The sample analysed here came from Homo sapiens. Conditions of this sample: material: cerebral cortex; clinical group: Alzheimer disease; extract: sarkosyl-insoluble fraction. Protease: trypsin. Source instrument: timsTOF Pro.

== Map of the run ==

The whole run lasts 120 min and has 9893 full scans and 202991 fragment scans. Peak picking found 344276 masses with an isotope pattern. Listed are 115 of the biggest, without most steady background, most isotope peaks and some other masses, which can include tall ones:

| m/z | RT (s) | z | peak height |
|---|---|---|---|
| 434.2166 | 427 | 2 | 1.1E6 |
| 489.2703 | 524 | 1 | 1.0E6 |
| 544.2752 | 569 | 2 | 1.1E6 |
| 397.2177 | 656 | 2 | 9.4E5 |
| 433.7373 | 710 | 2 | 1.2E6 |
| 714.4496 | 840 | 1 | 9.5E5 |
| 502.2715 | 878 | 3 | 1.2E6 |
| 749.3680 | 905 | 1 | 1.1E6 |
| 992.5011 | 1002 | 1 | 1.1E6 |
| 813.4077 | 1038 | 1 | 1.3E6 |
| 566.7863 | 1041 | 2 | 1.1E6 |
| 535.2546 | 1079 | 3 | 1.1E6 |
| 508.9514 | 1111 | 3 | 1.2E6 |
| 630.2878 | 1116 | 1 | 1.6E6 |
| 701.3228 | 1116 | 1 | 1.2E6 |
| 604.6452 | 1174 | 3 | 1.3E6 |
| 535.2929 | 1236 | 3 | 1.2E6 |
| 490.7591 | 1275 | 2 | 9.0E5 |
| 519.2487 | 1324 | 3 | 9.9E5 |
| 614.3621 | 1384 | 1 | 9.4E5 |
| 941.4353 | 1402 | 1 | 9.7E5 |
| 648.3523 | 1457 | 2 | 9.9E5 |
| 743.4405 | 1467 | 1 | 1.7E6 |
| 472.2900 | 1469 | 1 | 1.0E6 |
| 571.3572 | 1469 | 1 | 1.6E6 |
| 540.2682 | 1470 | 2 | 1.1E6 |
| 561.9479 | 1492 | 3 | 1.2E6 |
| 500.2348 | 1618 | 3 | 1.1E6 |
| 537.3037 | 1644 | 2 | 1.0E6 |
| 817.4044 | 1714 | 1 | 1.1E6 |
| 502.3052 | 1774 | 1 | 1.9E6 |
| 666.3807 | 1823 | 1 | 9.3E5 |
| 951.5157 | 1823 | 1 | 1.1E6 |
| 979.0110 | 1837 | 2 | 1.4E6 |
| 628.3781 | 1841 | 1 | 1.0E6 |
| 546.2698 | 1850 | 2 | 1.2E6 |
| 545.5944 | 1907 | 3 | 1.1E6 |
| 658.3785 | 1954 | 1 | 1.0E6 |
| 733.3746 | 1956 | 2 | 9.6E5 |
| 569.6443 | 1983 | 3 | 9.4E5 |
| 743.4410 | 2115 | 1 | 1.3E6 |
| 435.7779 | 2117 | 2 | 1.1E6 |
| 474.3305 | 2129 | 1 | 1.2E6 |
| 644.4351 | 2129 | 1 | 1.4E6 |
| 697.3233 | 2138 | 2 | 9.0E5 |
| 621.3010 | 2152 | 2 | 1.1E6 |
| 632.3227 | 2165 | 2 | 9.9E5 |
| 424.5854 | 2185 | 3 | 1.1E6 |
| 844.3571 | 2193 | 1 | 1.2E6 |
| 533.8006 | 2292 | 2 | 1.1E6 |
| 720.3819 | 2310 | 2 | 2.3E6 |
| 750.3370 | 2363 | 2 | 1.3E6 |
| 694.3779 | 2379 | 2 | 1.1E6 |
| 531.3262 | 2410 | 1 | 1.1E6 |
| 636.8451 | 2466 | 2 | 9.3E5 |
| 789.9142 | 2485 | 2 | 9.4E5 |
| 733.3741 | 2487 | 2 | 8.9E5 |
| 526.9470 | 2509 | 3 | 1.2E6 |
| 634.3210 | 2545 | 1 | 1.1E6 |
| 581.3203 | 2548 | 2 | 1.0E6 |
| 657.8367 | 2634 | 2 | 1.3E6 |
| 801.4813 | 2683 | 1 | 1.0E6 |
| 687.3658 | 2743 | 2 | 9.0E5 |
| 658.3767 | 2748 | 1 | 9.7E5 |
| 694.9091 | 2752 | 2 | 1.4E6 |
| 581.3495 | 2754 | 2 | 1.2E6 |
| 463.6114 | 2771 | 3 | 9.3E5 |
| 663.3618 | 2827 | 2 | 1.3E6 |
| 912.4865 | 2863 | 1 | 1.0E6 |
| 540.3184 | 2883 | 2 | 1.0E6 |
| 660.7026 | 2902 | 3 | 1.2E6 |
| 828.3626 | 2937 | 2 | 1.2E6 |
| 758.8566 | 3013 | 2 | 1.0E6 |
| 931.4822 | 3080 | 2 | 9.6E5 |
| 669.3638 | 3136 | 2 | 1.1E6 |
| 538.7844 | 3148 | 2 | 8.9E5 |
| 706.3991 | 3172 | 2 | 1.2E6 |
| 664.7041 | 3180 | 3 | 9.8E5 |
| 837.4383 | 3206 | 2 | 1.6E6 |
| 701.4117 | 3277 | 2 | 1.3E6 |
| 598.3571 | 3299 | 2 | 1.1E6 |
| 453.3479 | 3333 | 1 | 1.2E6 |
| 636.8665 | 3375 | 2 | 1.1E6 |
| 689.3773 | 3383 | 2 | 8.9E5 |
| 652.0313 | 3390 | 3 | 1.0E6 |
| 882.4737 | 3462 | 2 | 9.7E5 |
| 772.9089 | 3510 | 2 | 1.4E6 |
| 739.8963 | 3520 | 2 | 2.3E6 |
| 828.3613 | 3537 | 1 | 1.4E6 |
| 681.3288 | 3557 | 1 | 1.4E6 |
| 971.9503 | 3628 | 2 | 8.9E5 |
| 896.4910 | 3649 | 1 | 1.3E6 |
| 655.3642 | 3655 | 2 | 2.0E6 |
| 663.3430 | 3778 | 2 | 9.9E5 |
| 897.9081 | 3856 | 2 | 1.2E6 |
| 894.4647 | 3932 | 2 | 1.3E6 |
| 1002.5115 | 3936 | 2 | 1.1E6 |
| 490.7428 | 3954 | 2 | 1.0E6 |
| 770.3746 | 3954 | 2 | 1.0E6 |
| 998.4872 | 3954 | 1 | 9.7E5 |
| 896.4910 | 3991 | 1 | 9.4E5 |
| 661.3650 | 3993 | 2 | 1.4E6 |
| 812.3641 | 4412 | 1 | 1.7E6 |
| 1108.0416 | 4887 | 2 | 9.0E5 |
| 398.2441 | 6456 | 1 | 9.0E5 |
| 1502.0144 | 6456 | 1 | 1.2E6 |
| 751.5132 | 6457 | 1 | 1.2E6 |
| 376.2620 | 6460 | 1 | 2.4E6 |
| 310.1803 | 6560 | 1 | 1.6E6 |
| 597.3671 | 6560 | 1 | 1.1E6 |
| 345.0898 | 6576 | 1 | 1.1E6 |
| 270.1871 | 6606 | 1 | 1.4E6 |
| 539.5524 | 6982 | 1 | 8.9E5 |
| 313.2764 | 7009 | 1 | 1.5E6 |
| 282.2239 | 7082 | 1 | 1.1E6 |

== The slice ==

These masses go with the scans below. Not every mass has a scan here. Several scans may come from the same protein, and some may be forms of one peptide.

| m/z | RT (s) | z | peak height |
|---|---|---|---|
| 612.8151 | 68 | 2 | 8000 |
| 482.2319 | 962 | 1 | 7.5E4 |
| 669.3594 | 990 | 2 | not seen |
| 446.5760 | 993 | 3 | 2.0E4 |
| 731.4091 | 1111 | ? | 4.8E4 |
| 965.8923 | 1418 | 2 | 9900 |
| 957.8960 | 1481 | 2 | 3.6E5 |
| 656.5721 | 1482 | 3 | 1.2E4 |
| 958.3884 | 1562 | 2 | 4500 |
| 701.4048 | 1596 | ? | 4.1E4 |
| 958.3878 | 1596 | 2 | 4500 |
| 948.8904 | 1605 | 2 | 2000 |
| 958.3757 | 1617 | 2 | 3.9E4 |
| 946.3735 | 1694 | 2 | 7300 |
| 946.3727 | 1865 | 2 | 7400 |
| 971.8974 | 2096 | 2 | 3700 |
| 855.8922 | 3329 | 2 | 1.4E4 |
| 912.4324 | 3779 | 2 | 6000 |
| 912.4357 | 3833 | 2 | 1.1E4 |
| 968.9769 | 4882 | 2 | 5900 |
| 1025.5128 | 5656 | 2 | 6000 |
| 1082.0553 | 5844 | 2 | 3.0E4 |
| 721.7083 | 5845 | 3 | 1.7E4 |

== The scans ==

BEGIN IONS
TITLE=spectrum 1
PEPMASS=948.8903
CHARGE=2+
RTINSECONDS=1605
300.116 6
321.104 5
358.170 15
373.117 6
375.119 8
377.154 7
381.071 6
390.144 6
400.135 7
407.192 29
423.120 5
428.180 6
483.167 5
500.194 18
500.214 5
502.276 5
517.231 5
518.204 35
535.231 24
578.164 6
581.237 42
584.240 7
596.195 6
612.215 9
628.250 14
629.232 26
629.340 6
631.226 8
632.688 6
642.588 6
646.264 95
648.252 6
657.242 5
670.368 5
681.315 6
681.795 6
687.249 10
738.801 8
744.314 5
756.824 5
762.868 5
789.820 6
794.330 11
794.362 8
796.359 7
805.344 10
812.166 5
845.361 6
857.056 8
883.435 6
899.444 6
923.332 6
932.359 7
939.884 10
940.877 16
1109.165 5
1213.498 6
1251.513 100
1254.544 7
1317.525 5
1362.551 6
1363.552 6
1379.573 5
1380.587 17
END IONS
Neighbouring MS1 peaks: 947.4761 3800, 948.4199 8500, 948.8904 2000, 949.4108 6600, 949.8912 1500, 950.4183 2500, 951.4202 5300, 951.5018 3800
Leading candidate: C[Propionamide]NTQQPGC[Propionamide]ENVC[Propionamide]YD[Dehydrated]K (possible)
Protein: Gap junction alpha-1 protein (GJA1, P17302), if the peptide is right
Identified fragments: int(TQQ) (358.17); b3-NH3 (373.12); b3 (390.14); y3 (407.19); b4-H2O (500.19); b4 (518.20); y4 (581.24); b5-H2O (628.25); b5-NH3 (629.23); b5 (646.26); precursor-H2O²⁺ (939.88); y10 (1251.51); y11-NH3 (1362.55); y11-NH3 13C (1363.55); y11 (1379.57)

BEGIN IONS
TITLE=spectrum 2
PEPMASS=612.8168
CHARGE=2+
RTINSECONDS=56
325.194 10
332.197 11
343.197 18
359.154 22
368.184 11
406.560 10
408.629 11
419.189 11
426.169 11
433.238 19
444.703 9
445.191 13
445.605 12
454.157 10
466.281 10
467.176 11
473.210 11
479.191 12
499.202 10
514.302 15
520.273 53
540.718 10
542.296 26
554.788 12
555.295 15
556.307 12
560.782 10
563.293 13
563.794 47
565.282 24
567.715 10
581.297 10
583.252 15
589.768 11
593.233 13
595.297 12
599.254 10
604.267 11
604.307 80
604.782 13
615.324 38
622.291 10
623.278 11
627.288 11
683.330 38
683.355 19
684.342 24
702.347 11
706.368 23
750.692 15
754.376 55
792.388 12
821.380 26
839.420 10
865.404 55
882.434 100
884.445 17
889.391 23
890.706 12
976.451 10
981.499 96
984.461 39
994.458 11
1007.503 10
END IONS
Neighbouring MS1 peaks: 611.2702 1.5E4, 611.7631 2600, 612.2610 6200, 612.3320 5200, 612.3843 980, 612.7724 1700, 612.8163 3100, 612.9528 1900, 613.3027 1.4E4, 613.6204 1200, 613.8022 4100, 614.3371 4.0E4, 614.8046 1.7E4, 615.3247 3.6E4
Leading candidate: DKVQAYSTAGGK (confident)
Protein: Gap junction alpha-1 protein (GJA1, P17302)
Identified fragments: y4 (332.20); b3 (343.20); y5 (433.24); y6 (520.27); b5 (542.30); y11²⁺ (555.30); precursor-NH3²⁺ (604.31); y7 (683.33); y8 (754.38); b7 (792.39); y9-NH3 (865.40); y9 (882.43); y10 (981.50)

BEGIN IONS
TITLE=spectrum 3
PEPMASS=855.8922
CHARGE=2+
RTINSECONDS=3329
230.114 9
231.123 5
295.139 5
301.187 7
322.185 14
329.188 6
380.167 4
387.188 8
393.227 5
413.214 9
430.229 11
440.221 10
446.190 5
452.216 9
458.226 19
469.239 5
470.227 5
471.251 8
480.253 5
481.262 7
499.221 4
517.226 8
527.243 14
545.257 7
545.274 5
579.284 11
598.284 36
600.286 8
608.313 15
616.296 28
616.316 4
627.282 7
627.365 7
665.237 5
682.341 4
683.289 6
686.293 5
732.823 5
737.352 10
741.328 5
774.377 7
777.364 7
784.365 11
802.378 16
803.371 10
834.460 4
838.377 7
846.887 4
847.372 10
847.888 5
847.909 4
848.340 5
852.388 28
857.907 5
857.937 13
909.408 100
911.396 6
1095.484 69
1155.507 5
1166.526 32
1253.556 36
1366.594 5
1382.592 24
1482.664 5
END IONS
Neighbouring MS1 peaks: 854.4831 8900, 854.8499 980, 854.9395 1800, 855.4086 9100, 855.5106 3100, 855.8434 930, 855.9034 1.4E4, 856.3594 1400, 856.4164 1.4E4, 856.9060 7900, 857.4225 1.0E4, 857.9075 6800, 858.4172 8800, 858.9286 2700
Leading candidate: GTAVESAWGDEQSAFR (confident)
Protein: Gap junction alpha-1 protein (GJA1, P17302)
Identified fragments: b3 (230.11); a4 (301.19); y2 (322.19); b4 (329.19); int(AVES) (387.19); y3 (393.23); a5 (430.23); b5-H2O (440.22); b5 (458.23); y4 (480.25); b6-H2O (527.24); b6 (545.26); b7-H2O (598.28); y5 (608.31); b7 (616.30); y11²⁺ (627.28); y12-NH3²⁺ (683.29); y13-NH3²⁺ (732.82); y6 (737.35); y13²⁺ (741.33); a8 (774.38); b8-H2O (784.37); b8 (802.38); precursor-H2O²⁺ (846.89); precursor-NH3²⁺ (847.37); y7 (852.39); y8 (909.41); y9 (1095.48); y10 (1166.53); y11 (1253.56); y12 (1382.59)

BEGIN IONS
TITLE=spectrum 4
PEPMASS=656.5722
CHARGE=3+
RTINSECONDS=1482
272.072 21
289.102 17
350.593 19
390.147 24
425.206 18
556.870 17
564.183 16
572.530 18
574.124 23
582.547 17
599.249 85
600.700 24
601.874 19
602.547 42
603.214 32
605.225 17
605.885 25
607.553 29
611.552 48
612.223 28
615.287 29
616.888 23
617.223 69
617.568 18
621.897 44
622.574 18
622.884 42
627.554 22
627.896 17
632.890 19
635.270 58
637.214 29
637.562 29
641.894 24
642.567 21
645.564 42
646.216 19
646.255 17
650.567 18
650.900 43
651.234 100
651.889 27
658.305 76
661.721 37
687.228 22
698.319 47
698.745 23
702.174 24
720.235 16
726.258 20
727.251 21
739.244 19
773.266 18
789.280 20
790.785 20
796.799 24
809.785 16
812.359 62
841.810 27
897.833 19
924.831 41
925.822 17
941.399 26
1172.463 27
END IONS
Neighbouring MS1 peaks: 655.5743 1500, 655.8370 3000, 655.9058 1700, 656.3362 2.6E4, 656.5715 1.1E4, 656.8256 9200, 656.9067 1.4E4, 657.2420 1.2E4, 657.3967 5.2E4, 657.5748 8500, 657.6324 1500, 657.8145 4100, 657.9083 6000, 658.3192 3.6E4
Leading candidate: no peptide assigned

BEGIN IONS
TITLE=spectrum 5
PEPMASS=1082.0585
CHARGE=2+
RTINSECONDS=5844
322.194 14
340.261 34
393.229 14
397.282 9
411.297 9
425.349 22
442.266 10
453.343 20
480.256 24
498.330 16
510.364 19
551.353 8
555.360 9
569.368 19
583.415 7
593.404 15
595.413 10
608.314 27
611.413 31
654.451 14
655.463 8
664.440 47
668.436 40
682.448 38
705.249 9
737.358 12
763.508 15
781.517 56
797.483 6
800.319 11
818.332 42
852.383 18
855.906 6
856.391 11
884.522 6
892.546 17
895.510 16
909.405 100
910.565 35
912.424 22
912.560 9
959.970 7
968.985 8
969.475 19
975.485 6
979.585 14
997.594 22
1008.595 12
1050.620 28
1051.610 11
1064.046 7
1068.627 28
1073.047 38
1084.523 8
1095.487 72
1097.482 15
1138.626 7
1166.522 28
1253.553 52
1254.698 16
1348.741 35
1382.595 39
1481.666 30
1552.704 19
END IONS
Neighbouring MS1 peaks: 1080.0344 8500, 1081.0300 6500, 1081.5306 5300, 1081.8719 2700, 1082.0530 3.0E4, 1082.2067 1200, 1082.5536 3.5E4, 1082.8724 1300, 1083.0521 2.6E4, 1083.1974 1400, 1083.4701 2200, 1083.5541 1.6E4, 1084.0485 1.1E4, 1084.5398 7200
Against scan 3, the neutral mass is about 452.33 Da heavier. Shared peaks include that scan's y5, y6, y7, y8, y9, y10, y11 and y12. Shifted by that mass: that scan's b3 to 682.45 (b7 here), b4 to 781.52 (b8 here), b5 to 910.57 (b9 here), b6 to 997.59 (b10 here), b7 to 1068.63 (b11 here).
Leading candidate: ILLLGTAVESAWGDEQSAFR (confident)
Protein: Gap junction alpha-1 protein (GJA1, P17302)
Identified fragments: b3 (340.26); y3 (393.23); int(LLLG) (397.28); a4 (425.35); b4 (453.34); y4 (480.26); b5 (510.36); a6 (583.42); b6-H2O (593.40); y5 (608.31); b6 (611.41); a7 (654.45); b7-H2O (664.44); b7 (682.45); y6 (737.36); b8-H2O (763.51); b8 (781.52); y7 (852.38); b9-H2O (892.55); y8 (909.41); b9 (910.57); y17²⁺ (912.42); y18-H2O²⁺ (959.97); b10-H2O (979.59); b10 (997.59); b11-H2O (1050.62); b11 (1068.63); precursor-H2O²⁺ (1073.05); y9 (1095.49); y10 (1166.52); y11 (1253.55); b12 (1254.70); y12 (1382.60); y13 (1481.67); y14 (1552.70)

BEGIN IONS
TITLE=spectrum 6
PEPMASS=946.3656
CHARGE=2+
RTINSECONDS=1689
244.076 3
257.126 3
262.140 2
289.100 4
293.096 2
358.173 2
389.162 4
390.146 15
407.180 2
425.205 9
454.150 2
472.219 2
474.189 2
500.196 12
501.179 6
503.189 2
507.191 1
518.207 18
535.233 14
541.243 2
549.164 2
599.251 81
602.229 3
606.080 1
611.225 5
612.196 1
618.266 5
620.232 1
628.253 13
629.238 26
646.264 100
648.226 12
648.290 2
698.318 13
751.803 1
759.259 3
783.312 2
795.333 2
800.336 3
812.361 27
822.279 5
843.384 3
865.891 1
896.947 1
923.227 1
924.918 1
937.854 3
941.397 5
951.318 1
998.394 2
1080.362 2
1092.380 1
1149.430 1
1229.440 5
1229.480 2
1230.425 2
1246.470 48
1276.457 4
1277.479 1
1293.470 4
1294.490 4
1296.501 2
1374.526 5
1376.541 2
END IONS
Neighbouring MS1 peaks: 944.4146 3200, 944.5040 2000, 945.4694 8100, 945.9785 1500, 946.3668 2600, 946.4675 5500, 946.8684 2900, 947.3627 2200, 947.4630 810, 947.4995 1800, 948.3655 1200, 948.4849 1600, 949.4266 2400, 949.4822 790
Leading candidate: C[Propionamide]NTQQPGC[Trioxidation]ENVC[Propionamide]YDK (probable)
Protein: Gap junction alpha-1 protein (GJA1, P17302)
Identified fragments: int(QQ) (257.13); y2 (262.14); b2 (289.10); int(TQQ) (358.17); b3 (390.15); y3 (425.21); int(NTQQ) (472.22); b4-H2O (500.20); b4-NH3 (501.18); b4 (518.21); int(PGC[Trioxidation]EN) (549.16); y4 (599.25); a5 (618.27); b5-H2O (628.25); b5-NH3 (629.24); b5 (646.26); int(PGC[Trioxidation]ENV) (648.23); y5 (698.32); y12²⁺ (751.80); b7-NH3 (783.31); y6-NH3 (795.33); b7 (800.34); y6 (812.36); precursor-NH3²⁺ (937.85); y7 (941.40); b8 (951.32); b9 (1080.36); y8 (1092.38); y9 (1149.43); y10-NH3 (1229.44); y10 (1246.47); b11-NH3 (1276.46); b11 (1293.47); y11 (1374.53)

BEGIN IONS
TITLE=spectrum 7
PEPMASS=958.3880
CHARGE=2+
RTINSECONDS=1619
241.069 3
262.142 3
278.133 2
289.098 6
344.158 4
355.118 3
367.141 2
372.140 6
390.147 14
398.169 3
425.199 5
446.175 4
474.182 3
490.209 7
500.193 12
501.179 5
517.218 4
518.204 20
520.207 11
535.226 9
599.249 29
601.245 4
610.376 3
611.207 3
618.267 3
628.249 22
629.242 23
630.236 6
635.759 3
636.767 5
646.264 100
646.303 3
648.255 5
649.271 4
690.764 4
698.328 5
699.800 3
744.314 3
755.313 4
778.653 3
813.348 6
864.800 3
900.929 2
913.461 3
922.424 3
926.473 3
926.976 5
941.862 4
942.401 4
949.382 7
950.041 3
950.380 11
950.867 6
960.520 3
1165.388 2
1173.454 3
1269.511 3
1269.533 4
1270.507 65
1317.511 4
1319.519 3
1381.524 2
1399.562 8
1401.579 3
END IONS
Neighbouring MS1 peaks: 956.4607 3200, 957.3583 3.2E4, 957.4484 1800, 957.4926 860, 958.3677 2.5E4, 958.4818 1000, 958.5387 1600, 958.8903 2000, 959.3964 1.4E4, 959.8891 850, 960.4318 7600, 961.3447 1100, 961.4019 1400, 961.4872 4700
Against scan 6, this peptide measures about 24.04 Da heavier. Recurring here: that scan's b2, b3, b4, b5, y2, y3, y4 and y5. Shifted by that mass: scan 6's b11 to 1317.51, y9 to 1173.45, y10 to 1270.51.
Leading candidate: C[Propionamide]NTQQPGC[Propionamide]EN[Deamidated]VC[Propionamide]YDK (confident)
Protein: Gap junction alpha-1 protein (GJA1, P17302)
Identified fragments: y2 (262.14); b2 (289.10); int(NTQ) (344.16); b3-H2O (372.14); b3 (390.15); y3 (425.20); a4 (490.21); b4-H2O (500.19); b4-NH3 (501.18); b4 (518.20); y4 (599.25); a5 (618.27); b5-H2O (628.25); b5-NH3 (629.24); y10²⁺ (635.76); b5 (646.26); y5 (698.33); y11²⁺ (699.80); y12-NH3²⁺ (755.31); y6 (813.35); y7 (942.40); precursor-H2O²⁺ (949.38); y9 (1173.45); y10 (1270.51); b11 (1317.51); y11-NH3 (1381.52)

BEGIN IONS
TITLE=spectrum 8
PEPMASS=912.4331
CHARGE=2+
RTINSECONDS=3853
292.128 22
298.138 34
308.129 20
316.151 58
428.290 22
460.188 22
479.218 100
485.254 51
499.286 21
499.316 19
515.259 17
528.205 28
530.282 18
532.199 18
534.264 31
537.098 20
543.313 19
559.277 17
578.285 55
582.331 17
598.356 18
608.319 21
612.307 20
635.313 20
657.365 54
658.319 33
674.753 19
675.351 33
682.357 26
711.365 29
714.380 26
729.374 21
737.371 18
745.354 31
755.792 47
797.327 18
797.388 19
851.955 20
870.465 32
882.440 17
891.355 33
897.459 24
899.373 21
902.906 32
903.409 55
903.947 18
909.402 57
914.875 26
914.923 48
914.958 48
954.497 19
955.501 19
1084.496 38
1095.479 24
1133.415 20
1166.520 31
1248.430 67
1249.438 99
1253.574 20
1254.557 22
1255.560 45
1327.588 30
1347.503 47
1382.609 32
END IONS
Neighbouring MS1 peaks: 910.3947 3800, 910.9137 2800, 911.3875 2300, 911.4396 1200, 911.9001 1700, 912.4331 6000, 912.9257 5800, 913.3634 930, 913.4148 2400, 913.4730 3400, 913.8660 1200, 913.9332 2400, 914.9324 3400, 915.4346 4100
Relative to scan 3, the neutral mass is about 113.08 Da heavier. Recurring here: scan 3's y5, y8, y9, y10, y11 and y12. Moved by the same mass: that scan's b7 to 729.37 (b8 here).
Leading candidate: LGTAVESAWGDEQSAFR (probable)
Protein: Gap junction alpha-1 protein (GJA1, P17302)
Identified fragments: y5 (608.32); b8-H2O (711.37); b8 (729.37); y6 (737.37); b9-H2O (897.46); precursor-H2O²⁺ (903.41); y8 (909.40); y9 (1095.48); y10 (1166.52); y11 (1253.57); b13-NH3 (1327.59); y12 (1382.61)

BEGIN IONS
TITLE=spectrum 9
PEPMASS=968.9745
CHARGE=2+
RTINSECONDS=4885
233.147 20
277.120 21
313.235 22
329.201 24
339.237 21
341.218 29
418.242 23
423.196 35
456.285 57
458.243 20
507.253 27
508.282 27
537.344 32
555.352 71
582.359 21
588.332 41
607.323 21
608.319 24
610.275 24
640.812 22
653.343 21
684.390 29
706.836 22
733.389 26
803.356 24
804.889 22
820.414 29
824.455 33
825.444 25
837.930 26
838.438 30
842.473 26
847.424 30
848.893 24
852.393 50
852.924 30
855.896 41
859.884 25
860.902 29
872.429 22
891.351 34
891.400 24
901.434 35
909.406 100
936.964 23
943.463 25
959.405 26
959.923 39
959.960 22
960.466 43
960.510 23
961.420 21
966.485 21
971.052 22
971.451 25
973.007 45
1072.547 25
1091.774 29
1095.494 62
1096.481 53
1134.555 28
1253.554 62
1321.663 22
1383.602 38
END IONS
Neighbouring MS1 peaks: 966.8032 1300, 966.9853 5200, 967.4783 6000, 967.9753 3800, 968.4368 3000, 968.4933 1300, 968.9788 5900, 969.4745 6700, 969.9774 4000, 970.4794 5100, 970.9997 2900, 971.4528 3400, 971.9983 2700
Against scan 8, this peptide measures about 113.08 Da heavier. The peaks in common include that scan's y5, y8, y9 and y11. Shifted by that mass: scan 8's b8 to 842.47 (b9 here).
Leading candidate: LLGTAVESAWGDEQSAFR (probable)
Protein: Gap junction alpha-1 protein (GJA1, P17302)
Identified fragments: b5 (456.29); b6-H2O (537.34); b6 (555.35); y5 (608.32); b7 (684.39); b9-H2O (824.46); b9 (842.47); y7 (852.39); y16²⁺ (855.90); y8-H2O (891.40); y8 (909.41); precursor-H2O²⁺ (959.96); precursor-NH3²⁺ (960.47); y9 (1095.49); y11 (1253.55)

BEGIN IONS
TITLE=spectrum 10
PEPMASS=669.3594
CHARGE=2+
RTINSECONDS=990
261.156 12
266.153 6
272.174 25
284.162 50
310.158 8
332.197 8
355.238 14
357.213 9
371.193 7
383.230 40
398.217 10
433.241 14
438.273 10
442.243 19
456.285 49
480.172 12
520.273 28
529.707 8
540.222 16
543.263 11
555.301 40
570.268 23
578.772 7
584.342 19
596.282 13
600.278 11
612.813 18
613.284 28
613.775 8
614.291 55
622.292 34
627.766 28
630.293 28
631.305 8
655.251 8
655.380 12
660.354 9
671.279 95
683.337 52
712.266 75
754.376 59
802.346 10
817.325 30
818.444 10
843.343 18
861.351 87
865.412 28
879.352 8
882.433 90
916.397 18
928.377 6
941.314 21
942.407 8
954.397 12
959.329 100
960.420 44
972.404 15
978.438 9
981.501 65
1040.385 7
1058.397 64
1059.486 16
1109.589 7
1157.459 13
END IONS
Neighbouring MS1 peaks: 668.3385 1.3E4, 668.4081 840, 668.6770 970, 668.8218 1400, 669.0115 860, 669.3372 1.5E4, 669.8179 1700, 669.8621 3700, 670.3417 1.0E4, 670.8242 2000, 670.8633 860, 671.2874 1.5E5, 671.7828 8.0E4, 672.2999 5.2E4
Compared with scan 2, the neutral mass is about 113.09 Da heavier. The peaks in common include scan 2's y4, y5, y6, y7, y8, y9, y10 and y11²⁺. Shifted by that mass: scan 2's b3 to 456.29 (b4 here), b5 to 655.38 (b6 here).
Leading candidate: LDKVQAYSTAGGK (confident)
Protein: Gap junction alpha-1 protein (GJA1, P17302)
Identified fragments: y3 (261.16); y4 (332.20); b3 (357.21); y5 (433.24); b4-H2O (438.27); b4 (456.29); y6 (520.27); y11²⁺ (555.30); b5 (584.34); y12²⁺ (612.81); b6 (655.38); precursor-H2O²⁺ (660.35); y7 (683.34); y8 (754.38); b7 (818.44); y9-NH3 (865.41); y9 (882.43); y10 (981.50); y11 (1109.59)

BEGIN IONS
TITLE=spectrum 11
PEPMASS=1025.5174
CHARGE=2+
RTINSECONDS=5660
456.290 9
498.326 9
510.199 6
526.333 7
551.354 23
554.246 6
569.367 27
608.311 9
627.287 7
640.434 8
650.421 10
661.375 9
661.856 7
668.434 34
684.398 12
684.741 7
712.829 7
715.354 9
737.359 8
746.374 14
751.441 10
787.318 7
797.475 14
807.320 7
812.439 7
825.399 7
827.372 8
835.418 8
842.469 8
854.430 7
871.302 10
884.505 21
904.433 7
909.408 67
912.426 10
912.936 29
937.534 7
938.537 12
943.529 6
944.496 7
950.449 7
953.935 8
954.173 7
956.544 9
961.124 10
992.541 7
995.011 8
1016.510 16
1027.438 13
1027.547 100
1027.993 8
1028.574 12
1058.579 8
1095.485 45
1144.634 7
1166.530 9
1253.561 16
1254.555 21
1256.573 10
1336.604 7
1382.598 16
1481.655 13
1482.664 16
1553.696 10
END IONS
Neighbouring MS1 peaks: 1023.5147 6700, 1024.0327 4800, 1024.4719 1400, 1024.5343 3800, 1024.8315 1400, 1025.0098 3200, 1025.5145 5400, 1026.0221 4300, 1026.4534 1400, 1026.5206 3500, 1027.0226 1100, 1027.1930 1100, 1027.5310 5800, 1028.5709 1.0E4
Relative to scan 5, the neutral mass is about 113.08 Da lighter. The peaks in common include that scan's y6, y8, y9, y10, y11, y12, y13 and y17²⁺. Moved by the same mass: scan 5's b6 to 498.33 (b5 here), b7 to 569.37 (b6 here), b8 to 668.43 (b7 here), b9 to 797.48 (b8 here), b10 to 884.51 (b9 here).
Leading candidate: LLLGTAVESAWGDEQSAFR (confident)
Protein: Gap junction alpha-1 protein (GJA1, P17302)
Identified fragments: b5 (498.33); b6-H2O (551.35); b6 (569.37); y5 (608.31); y11²⁺ (627.29); b7-H2O (650.42); b7 (668.43); y6 (737.36); b8 (797.48); y15²⁺ (827.37); b9 (884.51); y8 (909.41); y17²⁺ (912.43); b10-H2O (937.53); precursor-H2O²⁺ (1016.51); y9 (1095.49); y10 (1166.53); y11 (1253.56); y11 13C (1254.56); y12 (1382.60); y13 (1481.66); y13 13C (1482.66)

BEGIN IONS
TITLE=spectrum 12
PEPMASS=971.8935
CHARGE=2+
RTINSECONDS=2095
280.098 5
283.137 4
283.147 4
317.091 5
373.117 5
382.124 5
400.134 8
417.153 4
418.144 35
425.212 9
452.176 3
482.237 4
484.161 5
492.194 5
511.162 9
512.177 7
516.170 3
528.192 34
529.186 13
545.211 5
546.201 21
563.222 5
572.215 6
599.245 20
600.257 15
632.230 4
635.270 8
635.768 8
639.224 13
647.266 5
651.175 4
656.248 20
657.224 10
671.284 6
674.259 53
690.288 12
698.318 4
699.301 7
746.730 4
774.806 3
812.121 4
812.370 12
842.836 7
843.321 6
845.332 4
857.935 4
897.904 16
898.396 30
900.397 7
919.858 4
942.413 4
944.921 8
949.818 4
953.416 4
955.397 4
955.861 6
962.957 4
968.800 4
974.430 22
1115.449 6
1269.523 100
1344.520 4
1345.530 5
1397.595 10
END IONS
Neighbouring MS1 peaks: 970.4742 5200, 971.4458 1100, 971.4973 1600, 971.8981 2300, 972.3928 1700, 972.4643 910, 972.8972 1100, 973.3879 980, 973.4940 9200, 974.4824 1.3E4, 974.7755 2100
Relative to scan 7, this peptide measures about 27.01 Da heavier. Recurring here: that scan's y4 and y5. Moved by the same mass: scan 7's b11 to 1344.52.
Leading candidate: [Formyl]-C[Propionamide]NTQQPGC[Propionamide]ENVC[Propionamide]YDK (probable)
Protein: Gap junction alpha-1 protein (GJA1, P17302)
Identified fragments: b2 (317.09); b3-H2O (400.13); b3 (418.14); b4-H2O (528.19); b4 (546.20); int(PGC[Propionamide]EN) (572.22); y4 (599.25); y10²⁺ (635.27); y10²⁺ 13C (635.77); b5-H2O (656.25); b5-NH3 (657.22); int(PGC[Propionamide]ENV) (671.28); b5 (674.26); y11-H2O²⁺ (690.29); y5 (698.32); y11²⁺ (699.30); y6 (812.37); y8 (1115.45); y10 (1269.52); b11 (1344.52); b11 13C (1345.53); y11 (1397.60)

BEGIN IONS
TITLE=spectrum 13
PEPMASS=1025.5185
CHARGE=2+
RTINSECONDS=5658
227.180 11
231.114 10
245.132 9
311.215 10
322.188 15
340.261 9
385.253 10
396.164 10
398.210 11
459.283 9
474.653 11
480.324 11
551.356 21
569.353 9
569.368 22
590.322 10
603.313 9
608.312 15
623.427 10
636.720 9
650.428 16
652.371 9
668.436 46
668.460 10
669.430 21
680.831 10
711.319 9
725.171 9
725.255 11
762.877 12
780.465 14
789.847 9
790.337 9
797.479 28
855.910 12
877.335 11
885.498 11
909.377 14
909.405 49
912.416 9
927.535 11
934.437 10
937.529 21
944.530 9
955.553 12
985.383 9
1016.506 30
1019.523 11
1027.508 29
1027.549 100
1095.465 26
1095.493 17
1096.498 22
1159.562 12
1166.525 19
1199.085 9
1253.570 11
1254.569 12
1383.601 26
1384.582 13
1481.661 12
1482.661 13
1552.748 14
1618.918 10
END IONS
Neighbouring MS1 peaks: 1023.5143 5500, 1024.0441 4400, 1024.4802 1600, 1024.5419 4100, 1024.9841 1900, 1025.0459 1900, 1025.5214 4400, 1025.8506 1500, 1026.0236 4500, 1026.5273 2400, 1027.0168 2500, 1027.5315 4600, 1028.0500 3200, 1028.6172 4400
The same precursor as scan 11 and at about the same time. Shared peaks include that scan's b8, y5, y8, y9, y10, y11, y13 and y17²⁺.
Leading candidate: LLLGTAVESAWGDEQSAFR (confident)
Protein: Gap junction alpha-1 protein (GJA1, P17302)
Identified fragments: y2 (322.19); b3 (340.26); b5-H2O (480.32); b6-H2O (551.36); b6 (569.37); y5 (608.31); b7-H2O (650.43); b7 (668.44); b8 (797.48); y8 (909.41); y17²⁺ (912.42); b10-H2O (937.53); b10 (955.55); precursor-H2O²⁺ (1016.51); y9 (1095.49); y9 13C (1096.50); y10 (1166.53); y11 (1253.57); y11 13C (1254.57); y13 (1481.66); y13 13C (1482.66); b15-H2O (1552.75)

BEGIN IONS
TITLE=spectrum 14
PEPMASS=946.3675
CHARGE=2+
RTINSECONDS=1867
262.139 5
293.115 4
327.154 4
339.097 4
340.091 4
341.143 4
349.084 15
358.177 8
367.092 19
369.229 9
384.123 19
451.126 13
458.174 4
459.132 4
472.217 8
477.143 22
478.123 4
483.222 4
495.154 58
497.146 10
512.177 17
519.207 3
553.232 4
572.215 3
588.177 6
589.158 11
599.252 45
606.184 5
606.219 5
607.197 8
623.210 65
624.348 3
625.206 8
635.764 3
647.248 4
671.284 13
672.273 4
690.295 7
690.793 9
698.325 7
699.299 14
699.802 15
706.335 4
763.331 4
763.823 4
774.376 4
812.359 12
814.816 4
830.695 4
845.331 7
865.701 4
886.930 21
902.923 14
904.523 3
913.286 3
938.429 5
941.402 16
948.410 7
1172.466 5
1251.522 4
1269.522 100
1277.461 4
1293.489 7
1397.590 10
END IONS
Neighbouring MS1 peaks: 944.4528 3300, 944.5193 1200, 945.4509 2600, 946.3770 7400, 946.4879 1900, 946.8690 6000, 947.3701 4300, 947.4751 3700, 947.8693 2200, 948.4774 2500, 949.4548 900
Same precursor as scan 6, but 3 min later. A modification may sit on another residue here, which would move the fragments between the two sites. The peaks in common include scan 6's b11, y2, y4, y5, y6 and y7.
Leading candidate: C[Trioxidation]NTQQPGC[Propionamide]ENVC[Propionamide]YDK (probable)
Protein: Gap junction alpha-1 protein (GJA1, P17302)
Identified fragments: y2 (262.14); a3 (339.10); b3-H2O (349.08); b3 (367.09); int(PGC[Propionamide]E) (458.17); int(NTQQ) (472.22); b4-H2O (477.14); b4-NH3 (478.12); b4 (495.15); int(PGC[Propionamide]EN) (572.22); y4 (599.25); b5-NH3 (606.18); b5 (623.21); int(PGC[Propionamide]ENV) (671.28); y11-H2O²⁺ (690.30); y11-NH3²⁺ (690.79); y5 (698.33); y11²⁺ (699.30); y11²⁺ 13C (699.80); y12²⁺ (763.33); y6 (812.36); y7 (941.40); y9 (1172.47); y10-H2O (1251.52); y10 (1269.52); b11 (1293.49); y11 (1397.59)

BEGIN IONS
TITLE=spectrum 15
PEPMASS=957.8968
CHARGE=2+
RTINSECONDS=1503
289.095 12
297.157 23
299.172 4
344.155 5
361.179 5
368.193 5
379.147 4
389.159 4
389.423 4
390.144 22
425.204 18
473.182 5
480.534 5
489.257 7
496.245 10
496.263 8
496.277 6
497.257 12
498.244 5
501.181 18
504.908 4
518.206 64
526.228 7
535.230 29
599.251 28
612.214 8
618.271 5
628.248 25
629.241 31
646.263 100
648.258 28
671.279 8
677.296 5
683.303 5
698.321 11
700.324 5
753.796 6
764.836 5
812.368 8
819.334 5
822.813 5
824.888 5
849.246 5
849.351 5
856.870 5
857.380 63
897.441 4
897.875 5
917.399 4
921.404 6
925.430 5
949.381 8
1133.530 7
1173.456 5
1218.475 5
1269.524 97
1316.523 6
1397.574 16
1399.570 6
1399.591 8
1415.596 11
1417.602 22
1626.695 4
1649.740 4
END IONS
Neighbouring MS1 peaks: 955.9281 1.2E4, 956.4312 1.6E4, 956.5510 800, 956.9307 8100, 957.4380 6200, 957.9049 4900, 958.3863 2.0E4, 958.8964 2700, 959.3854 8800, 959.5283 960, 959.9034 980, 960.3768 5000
Compared with scan 7, the neutral mass is about 0.98 Da lighter. Shared peaks include that scan's b2, b3, b4, b5, y3, y4 and y5. Shifted by that mass: scan 7's b11 to 1316.52, y6 to 812.37, y10 to 1269.52.
Leading candidate: C[Propionamide]NTQQPGC[Propionamide]ENVC[Propionamide]YDK (confident)
Protein: Gap junction alpha-1 protein (GJA1, P17302)
Identified fragments: b2 (289.10); int(NTQ) (344.16); b3 (390.14); y3 (425.20); b4-NH3 (501.18); b4 (518.21); y4 (599.25); a5 (618.27); b5-H2O (628.25); b5-NH3 (629.24); b5 (646.26); int(PGC[Propionamide]ENV) (671.28); y5 (698.32); y6 (812.37); precursor-NH3²⁺ (949.38); y10 (1269.52); b11 (1316.52); y11 (1397.57); y13 (1626.70)

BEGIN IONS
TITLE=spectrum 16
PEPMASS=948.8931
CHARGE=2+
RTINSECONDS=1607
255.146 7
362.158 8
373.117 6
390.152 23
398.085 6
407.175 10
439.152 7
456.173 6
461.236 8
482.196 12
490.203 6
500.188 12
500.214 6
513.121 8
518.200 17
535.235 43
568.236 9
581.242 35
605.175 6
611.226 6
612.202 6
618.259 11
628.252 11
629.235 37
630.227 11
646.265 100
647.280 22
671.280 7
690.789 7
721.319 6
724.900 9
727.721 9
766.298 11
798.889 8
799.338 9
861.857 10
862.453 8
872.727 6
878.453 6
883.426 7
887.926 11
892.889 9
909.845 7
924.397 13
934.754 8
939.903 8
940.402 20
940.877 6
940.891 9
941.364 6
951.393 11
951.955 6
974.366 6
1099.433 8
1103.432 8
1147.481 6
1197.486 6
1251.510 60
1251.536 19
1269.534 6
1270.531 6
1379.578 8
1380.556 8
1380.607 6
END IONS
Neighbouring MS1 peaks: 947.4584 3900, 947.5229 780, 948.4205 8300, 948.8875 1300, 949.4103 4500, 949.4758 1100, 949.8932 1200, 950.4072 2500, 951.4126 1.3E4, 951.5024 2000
Leading candidate: not identified

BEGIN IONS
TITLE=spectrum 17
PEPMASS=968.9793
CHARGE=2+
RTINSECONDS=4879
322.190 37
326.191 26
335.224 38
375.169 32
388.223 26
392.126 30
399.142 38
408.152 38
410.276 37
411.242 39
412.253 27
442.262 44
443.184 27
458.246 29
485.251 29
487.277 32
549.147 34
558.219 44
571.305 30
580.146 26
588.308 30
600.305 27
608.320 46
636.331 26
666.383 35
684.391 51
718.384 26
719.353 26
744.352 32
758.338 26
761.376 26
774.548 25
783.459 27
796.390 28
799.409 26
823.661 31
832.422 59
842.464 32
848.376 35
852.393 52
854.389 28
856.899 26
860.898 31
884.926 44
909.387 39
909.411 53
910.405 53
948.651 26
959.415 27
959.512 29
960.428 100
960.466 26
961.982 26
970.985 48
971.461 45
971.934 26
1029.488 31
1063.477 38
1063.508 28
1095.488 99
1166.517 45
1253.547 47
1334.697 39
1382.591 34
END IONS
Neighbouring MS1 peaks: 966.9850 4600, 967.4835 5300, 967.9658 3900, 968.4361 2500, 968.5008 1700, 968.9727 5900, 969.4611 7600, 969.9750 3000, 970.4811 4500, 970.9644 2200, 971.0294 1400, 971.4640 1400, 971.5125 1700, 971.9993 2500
Same precursor as scan 9 and at about the same time. Shared peaks include scan 9's b7, b9, y5, y7, y8, y9 and y11.
Leading candidate: LLGTAVESAWGDEQSAFR (probable)
Protein: Gap junction alpha-1 protein (GJA1, P17302)
Identified fragments: y2 (322.19); y5 (608.32); b7-H2O (666.38); b7 (684.39); y6-H2O (719.35); b9 (842.46); y7 (852.39); y8 (909.41); precursor-NH3²⁺ (960.47); y9 (1095.49); y10 (1166.52); y11 (1253.55); y12 (1382.59)

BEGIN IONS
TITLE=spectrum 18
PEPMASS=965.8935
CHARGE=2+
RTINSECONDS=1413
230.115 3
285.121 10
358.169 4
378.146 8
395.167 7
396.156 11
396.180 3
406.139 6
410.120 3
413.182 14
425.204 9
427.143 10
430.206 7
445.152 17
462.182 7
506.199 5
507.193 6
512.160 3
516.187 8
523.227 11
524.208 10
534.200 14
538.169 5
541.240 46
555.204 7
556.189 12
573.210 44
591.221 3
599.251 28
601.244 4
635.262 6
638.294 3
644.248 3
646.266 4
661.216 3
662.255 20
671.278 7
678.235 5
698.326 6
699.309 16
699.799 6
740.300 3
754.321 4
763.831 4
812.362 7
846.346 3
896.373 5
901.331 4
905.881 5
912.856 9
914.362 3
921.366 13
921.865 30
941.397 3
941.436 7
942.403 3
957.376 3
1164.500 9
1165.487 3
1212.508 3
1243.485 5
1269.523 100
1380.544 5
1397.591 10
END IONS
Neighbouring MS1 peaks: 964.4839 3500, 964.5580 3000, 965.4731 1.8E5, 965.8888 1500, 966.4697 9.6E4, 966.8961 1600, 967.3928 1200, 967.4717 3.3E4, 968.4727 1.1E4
Leading candidate: no peptide assigned

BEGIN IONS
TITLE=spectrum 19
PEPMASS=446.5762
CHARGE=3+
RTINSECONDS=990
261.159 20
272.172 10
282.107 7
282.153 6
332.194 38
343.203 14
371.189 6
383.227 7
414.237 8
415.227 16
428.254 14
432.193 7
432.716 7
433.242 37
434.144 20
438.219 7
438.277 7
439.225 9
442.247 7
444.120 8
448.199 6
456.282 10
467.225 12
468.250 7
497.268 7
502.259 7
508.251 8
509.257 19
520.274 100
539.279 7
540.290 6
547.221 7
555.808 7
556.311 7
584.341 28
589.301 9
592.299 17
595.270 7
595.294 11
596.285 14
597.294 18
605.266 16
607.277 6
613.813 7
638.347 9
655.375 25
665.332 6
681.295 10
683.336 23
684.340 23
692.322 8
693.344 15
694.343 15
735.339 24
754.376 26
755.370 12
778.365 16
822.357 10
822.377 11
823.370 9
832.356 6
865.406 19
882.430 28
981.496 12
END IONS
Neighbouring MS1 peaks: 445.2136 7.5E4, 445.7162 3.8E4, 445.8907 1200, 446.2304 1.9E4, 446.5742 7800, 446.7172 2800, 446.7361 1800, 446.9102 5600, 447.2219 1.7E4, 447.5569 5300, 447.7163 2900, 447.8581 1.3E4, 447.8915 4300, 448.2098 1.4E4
Same neutral mass as scan 10, in a different charge state and at about the same time. Recurring here: that scan's y3, y4, y5, y6, y7, y8, y9 and y10.
Leading candidate: LDKVQAYSTAGGK (confident)
Protein: Gap junction alpha-1 protein (GJA1, P17302)
Identified fragments: y3 (261.16); y4 (332.19); y5-H2O (415.23); y9-H2O²⁺ (432.72); y5 (433.24); b4-H2O (438.28); b4 (456.28); y6-H2O (502.26); y6 (520.27); b10²⁺ (539.28); b5 (584.34); b6-NH3 (638.35); b6 (655.38); y7-H2O (665.33); y7 (683.34); y8 (754.38); y9-NH3 (865.41); y9 (882.43); y10 (981.50)

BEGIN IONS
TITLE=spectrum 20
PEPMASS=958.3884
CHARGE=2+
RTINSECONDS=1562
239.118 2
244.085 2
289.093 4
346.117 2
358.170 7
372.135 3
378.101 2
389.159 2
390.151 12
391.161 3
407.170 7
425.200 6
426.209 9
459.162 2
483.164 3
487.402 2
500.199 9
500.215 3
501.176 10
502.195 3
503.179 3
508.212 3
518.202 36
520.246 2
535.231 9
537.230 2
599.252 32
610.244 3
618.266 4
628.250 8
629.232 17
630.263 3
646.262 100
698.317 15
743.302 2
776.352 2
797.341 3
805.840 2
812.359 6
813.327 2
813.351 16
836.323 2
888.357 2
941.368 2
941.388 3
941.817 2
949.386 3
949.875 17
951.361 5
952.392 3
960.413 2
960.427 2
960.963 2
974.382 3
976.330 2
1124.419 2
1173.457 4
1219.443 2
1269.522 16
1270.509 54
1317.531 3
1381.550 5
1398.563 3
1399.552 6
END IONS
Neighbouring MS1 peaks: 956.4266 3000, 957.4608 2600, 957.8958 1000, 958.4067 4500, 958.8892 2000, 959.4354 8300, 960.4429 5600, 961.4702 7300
The same precursor as scan 7. Recurring here: scan 7's b5, b11, y3, y4, y5, y6, y9 and y10.
Leading candidate: C[Propionamide]NTQQPGC[Propionamide]EN[Deamidated]VC[Propionamide]YDK (probable)
Protein: Gap junction alpha-1 protein (GJA1, P17302)
Identified fragments: b2 (289.09); int(TQQ) (358.17); b3-H2O (372.14); b3 (390.15); y3 (425.20); b4-H2O (500.20); b4-NH3 (501.18); b4 (518.20); y4 (599.25); a5 (618.27); b5-H2O (628.25); b5-NH3 (629.23); b5 (646.26); y5 (698.32); b6 (743.30); y13-NH3²⁺ (805.84); y6 (813.35); precursor-H2O²⁺ (949.39); precursor-NH3²⁺ (949.88); b8 (974.38); y9 (1173.46); y10 (1270.51); b11 (1317.53); y11-NH3 (1381.55); y11 (1398.56)

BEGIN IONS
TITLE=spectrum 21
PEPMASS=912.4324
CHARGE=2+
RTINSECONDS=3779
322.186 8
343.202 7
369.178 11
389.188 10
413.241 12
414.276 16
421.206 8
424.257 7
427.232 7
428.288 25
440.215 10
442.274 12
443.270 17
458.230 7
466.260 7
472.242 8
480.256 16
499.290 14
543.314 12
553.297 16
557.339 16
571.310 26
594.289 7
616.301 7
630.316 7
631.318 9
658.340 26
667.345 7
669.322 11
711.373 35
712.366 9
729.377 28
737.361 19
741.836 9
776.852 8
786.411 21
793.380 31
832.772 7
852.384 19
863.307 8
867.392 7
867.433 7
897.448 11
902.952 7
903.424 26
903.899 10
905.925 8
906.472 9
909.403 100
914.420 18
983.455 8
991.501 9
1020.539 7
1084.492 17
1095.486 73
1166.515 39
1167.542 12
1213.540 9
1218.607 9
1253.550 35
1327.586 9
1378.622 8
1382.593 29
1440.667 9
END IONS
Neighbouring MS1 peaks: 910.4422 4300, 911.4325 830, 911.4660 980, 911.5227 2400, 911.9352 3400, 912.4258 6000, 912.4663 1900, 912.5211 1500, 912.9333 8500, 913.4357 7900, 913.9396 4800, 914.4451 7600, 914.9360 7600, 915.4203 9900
Same precursor as scan 8. Shared peaks include scan 8's b8, y6, y8, y9, y10, y11 and y12.
Leading candidate: LGTAVESAWGDEQSAFR (confident)
Protein: Gap junction alpha-1 protein (GJA1, P17302)
Identified fragments: y2 (322.19); b4 (343.20); b5-H2O (424.26); y4 (480.26); a6 (543.31); b6-H2O (553.30); b6 (571.31); b7 (658.34); b8-H2O (711.37); b8 (729.38); y6 (737.36); y14²⁺ (776.85); y7 (852.38); b9-H2O (897.45); precursor-H2O²⁺ (903.42); y8 (909.40); y9 (1095.49); y10 (1166.52); y11 (1253.55); b13-NH3 (1327.59); y12 (1382.59)

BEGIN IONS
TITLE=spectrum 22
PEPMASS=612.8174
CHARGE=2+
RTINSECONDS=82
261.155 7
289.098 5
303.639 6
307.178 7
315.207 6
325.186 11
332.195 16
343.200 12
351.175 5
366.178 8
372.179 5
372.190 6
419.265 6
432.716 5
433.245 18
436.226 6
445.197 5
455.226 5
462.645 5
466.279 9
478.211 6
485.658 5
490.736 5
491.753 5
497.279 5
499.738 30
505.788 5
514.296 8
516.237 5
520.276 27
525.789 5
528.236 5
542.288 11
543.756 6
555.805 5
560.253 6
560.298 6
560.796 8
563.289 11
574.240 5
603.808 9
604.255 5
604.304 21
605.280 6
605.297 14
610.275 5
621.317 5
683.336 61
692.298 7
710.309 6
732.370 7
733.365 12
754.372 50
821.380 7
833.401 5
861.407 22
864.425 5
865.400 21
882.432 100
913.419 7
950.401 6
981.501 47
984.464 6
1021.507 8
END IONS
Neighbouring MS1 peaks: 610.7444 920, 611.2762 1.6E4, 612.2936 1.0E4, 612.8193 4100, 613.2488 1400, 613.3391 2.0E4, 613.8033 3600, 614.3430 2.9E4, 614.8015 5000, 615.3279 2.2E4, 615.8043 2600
Same precursor as scan 2 and at about the same time. Recurring here: scan 2's b5, y4, y5, y6, y7, y8, y9 and y10.
Leading candidate: DKVQAYSTAGGK (confident)
Protein: Gap junction alpha-1 protein (GJA1, P17302)
Identified fragments: y3 (261.16); a3 (315.21); b3-H2O (325.19); y4 (332.20); b3 (343.20); y9-H2O²⁺ (432.72); y5 (433.25); a5 (514.30); y6 (520.28); b5 (542.29); precursor-H2O²⁺ (603.81); precursor-NH3²⁺ (604.30); y7 (683.34); y8 (754.37); y9-H2O (864.43); y9-NH3 (865.40); y9 (882.43); y10 (981.50); b10 (1021.51)

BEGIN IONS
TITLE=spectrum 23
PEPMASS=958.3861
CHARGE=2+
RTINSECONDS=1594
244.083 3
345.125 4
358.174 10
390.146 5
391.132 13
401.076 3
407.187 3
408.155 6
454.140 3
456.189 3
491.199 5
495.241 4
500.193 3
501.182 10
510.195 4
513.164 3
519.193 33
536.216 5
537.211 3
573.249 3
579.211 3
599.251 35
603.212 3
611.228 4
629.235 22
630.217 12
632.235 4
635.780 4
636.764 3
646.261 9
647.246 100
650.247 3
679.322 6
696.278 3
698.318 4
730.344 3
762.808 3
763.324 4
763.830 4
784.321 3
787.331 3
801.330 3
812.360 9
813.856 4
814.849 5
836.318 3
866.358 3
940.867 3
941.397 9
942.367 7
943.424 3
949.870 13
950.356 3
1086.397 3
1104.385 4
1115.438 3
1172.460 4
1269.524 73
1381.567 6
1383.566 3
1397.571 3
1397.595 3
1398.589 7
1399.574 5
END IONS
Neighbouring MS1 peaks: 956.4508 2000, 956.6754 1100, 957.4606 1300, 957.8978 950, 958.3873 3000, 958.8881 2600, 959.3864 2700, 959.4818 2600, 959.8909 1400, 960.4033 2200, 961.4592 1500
Relative to scan 15, this peptide measures about 0.98 Da heavier. The peaks in common include that scan's y4, y5, y6, y10 and y11. Moved by the same mass: that scan's b3 to 391.13, b4 to 519.19, b5 to 647.25.
Leading candidate: C[Propionamide]N[Deamidated]TQQPGC[Propionamide]ENVC[Propionamide]YDK (probable)
Protein: Gap junction alpha-1 protein (GJA1, P17302)
Identified fragments: int(TQQ) (358.17); b3 (391.13); y3-H2O (407.19); b4-H2O (501.18); b4 (519.19); y4 (599.25); b5-H2O (629.24); b5-NH3 (630.22); b5 (647.25); y5 (698.32); y12²⁺ (763.32); y12²⁺ 13C (763.83); b7 (801.33); y6 (812.36); y13²⁺ (813.86); y7 (941.40); precursor-NH3²⁺ (949.87); b9-H2O (1086.40); y8 (1115.44); y9 (1172.46); y10 (1269.52); y11 (1397.57)

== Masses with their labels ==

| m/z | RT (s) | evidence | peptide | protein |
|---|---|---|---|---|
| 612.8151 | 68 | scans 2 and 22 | DKVQAYSTAGGK | GJA1 |
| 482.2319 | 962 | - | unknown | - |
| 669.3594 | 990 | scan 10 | LDKVQAYSTAGGK | GJA1 |
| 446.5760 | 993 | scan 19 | LDKVQAYSTAGGK | GJA1 |
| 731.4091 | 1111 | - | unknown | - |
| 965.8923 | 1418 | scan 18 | unknown | - |
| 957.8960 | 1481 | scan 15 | C[Propionamide]NTQQPGC[Propionamide]ENVC[Propionamide]YDK | GJA1 |
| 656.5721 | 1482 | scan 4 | unknown | - |
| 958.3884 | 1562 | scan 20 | C[Propionamide]NTQQPGC[Propionamide]EN[Deamidated]VC[Propionamide]YDK | GJA1 |
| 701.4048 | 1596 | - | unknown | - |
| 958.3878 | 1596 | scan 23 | C[Propionamide]N[Deamidated]TQQPGC[Propionamide]ENVC[Propionamide]YDK | GJA1 |
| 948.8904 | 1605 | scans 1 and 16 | C[Propionamide]NTQQPGC[Propionamide]ENVC[Propionamide]YD[Dehydrated]K (only a guess) | GJA1, if the peptide is right |
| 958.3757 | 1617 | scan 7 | C[Propionamide]NTQQPGC[Propionamide]EN[Deamidated]VC[Propionamide]YDK | GJA1 |
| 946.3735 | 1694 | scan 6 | C[Propionamide]NTQQPGC[Trioxidation]ENVC[Propionamide]YDK | GJA1 |
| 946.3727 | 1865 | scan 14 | C[Trioxidation]NTQQPGC[Propionamide]ENVC[Propionamide]YDK | GJA1 |
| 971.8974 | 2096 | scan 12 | [Formyl]-C[Propionamide]NTQQPGC[Propionamide]ENVC[Propionamide]YDK | GJA1 |
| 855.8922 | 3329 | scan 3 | GTAVESAWGDEQSAFR | GJA1 |
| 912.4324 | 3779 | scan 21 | LGTAVESAWGDEQSAFR | GJA1 |
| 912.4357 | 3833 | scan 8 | LGTAVESAWGDEQSAFR | GJA1 |
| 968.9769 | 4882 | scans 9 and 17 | LLGTAVESAWGDEQSAFR | GJA1 |
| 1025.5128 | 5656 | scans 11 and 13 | LLLGTAVESAWGDEQSAFR | GJA1 |
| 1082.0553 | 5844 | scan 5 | ILLLGTAVESAWGDEQSAFR | GJA1 |
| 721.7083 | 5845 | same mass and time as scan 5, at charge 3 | ILLLGTAVESAWGDEQSAFR | GJA1 |

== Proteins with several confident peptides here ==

- Scans 2, 3, 5, 6, 7, 8, 9, 10, 11, 12, 13, 14, 15, 17, 19, 20, 21, 22 and 23: 8 peptides of Gap junction alpha-1 protein (GJA1, P17302). These scans cover residues 11-23 and 34-68 of its 382 residues. Scan 1 may belong here too.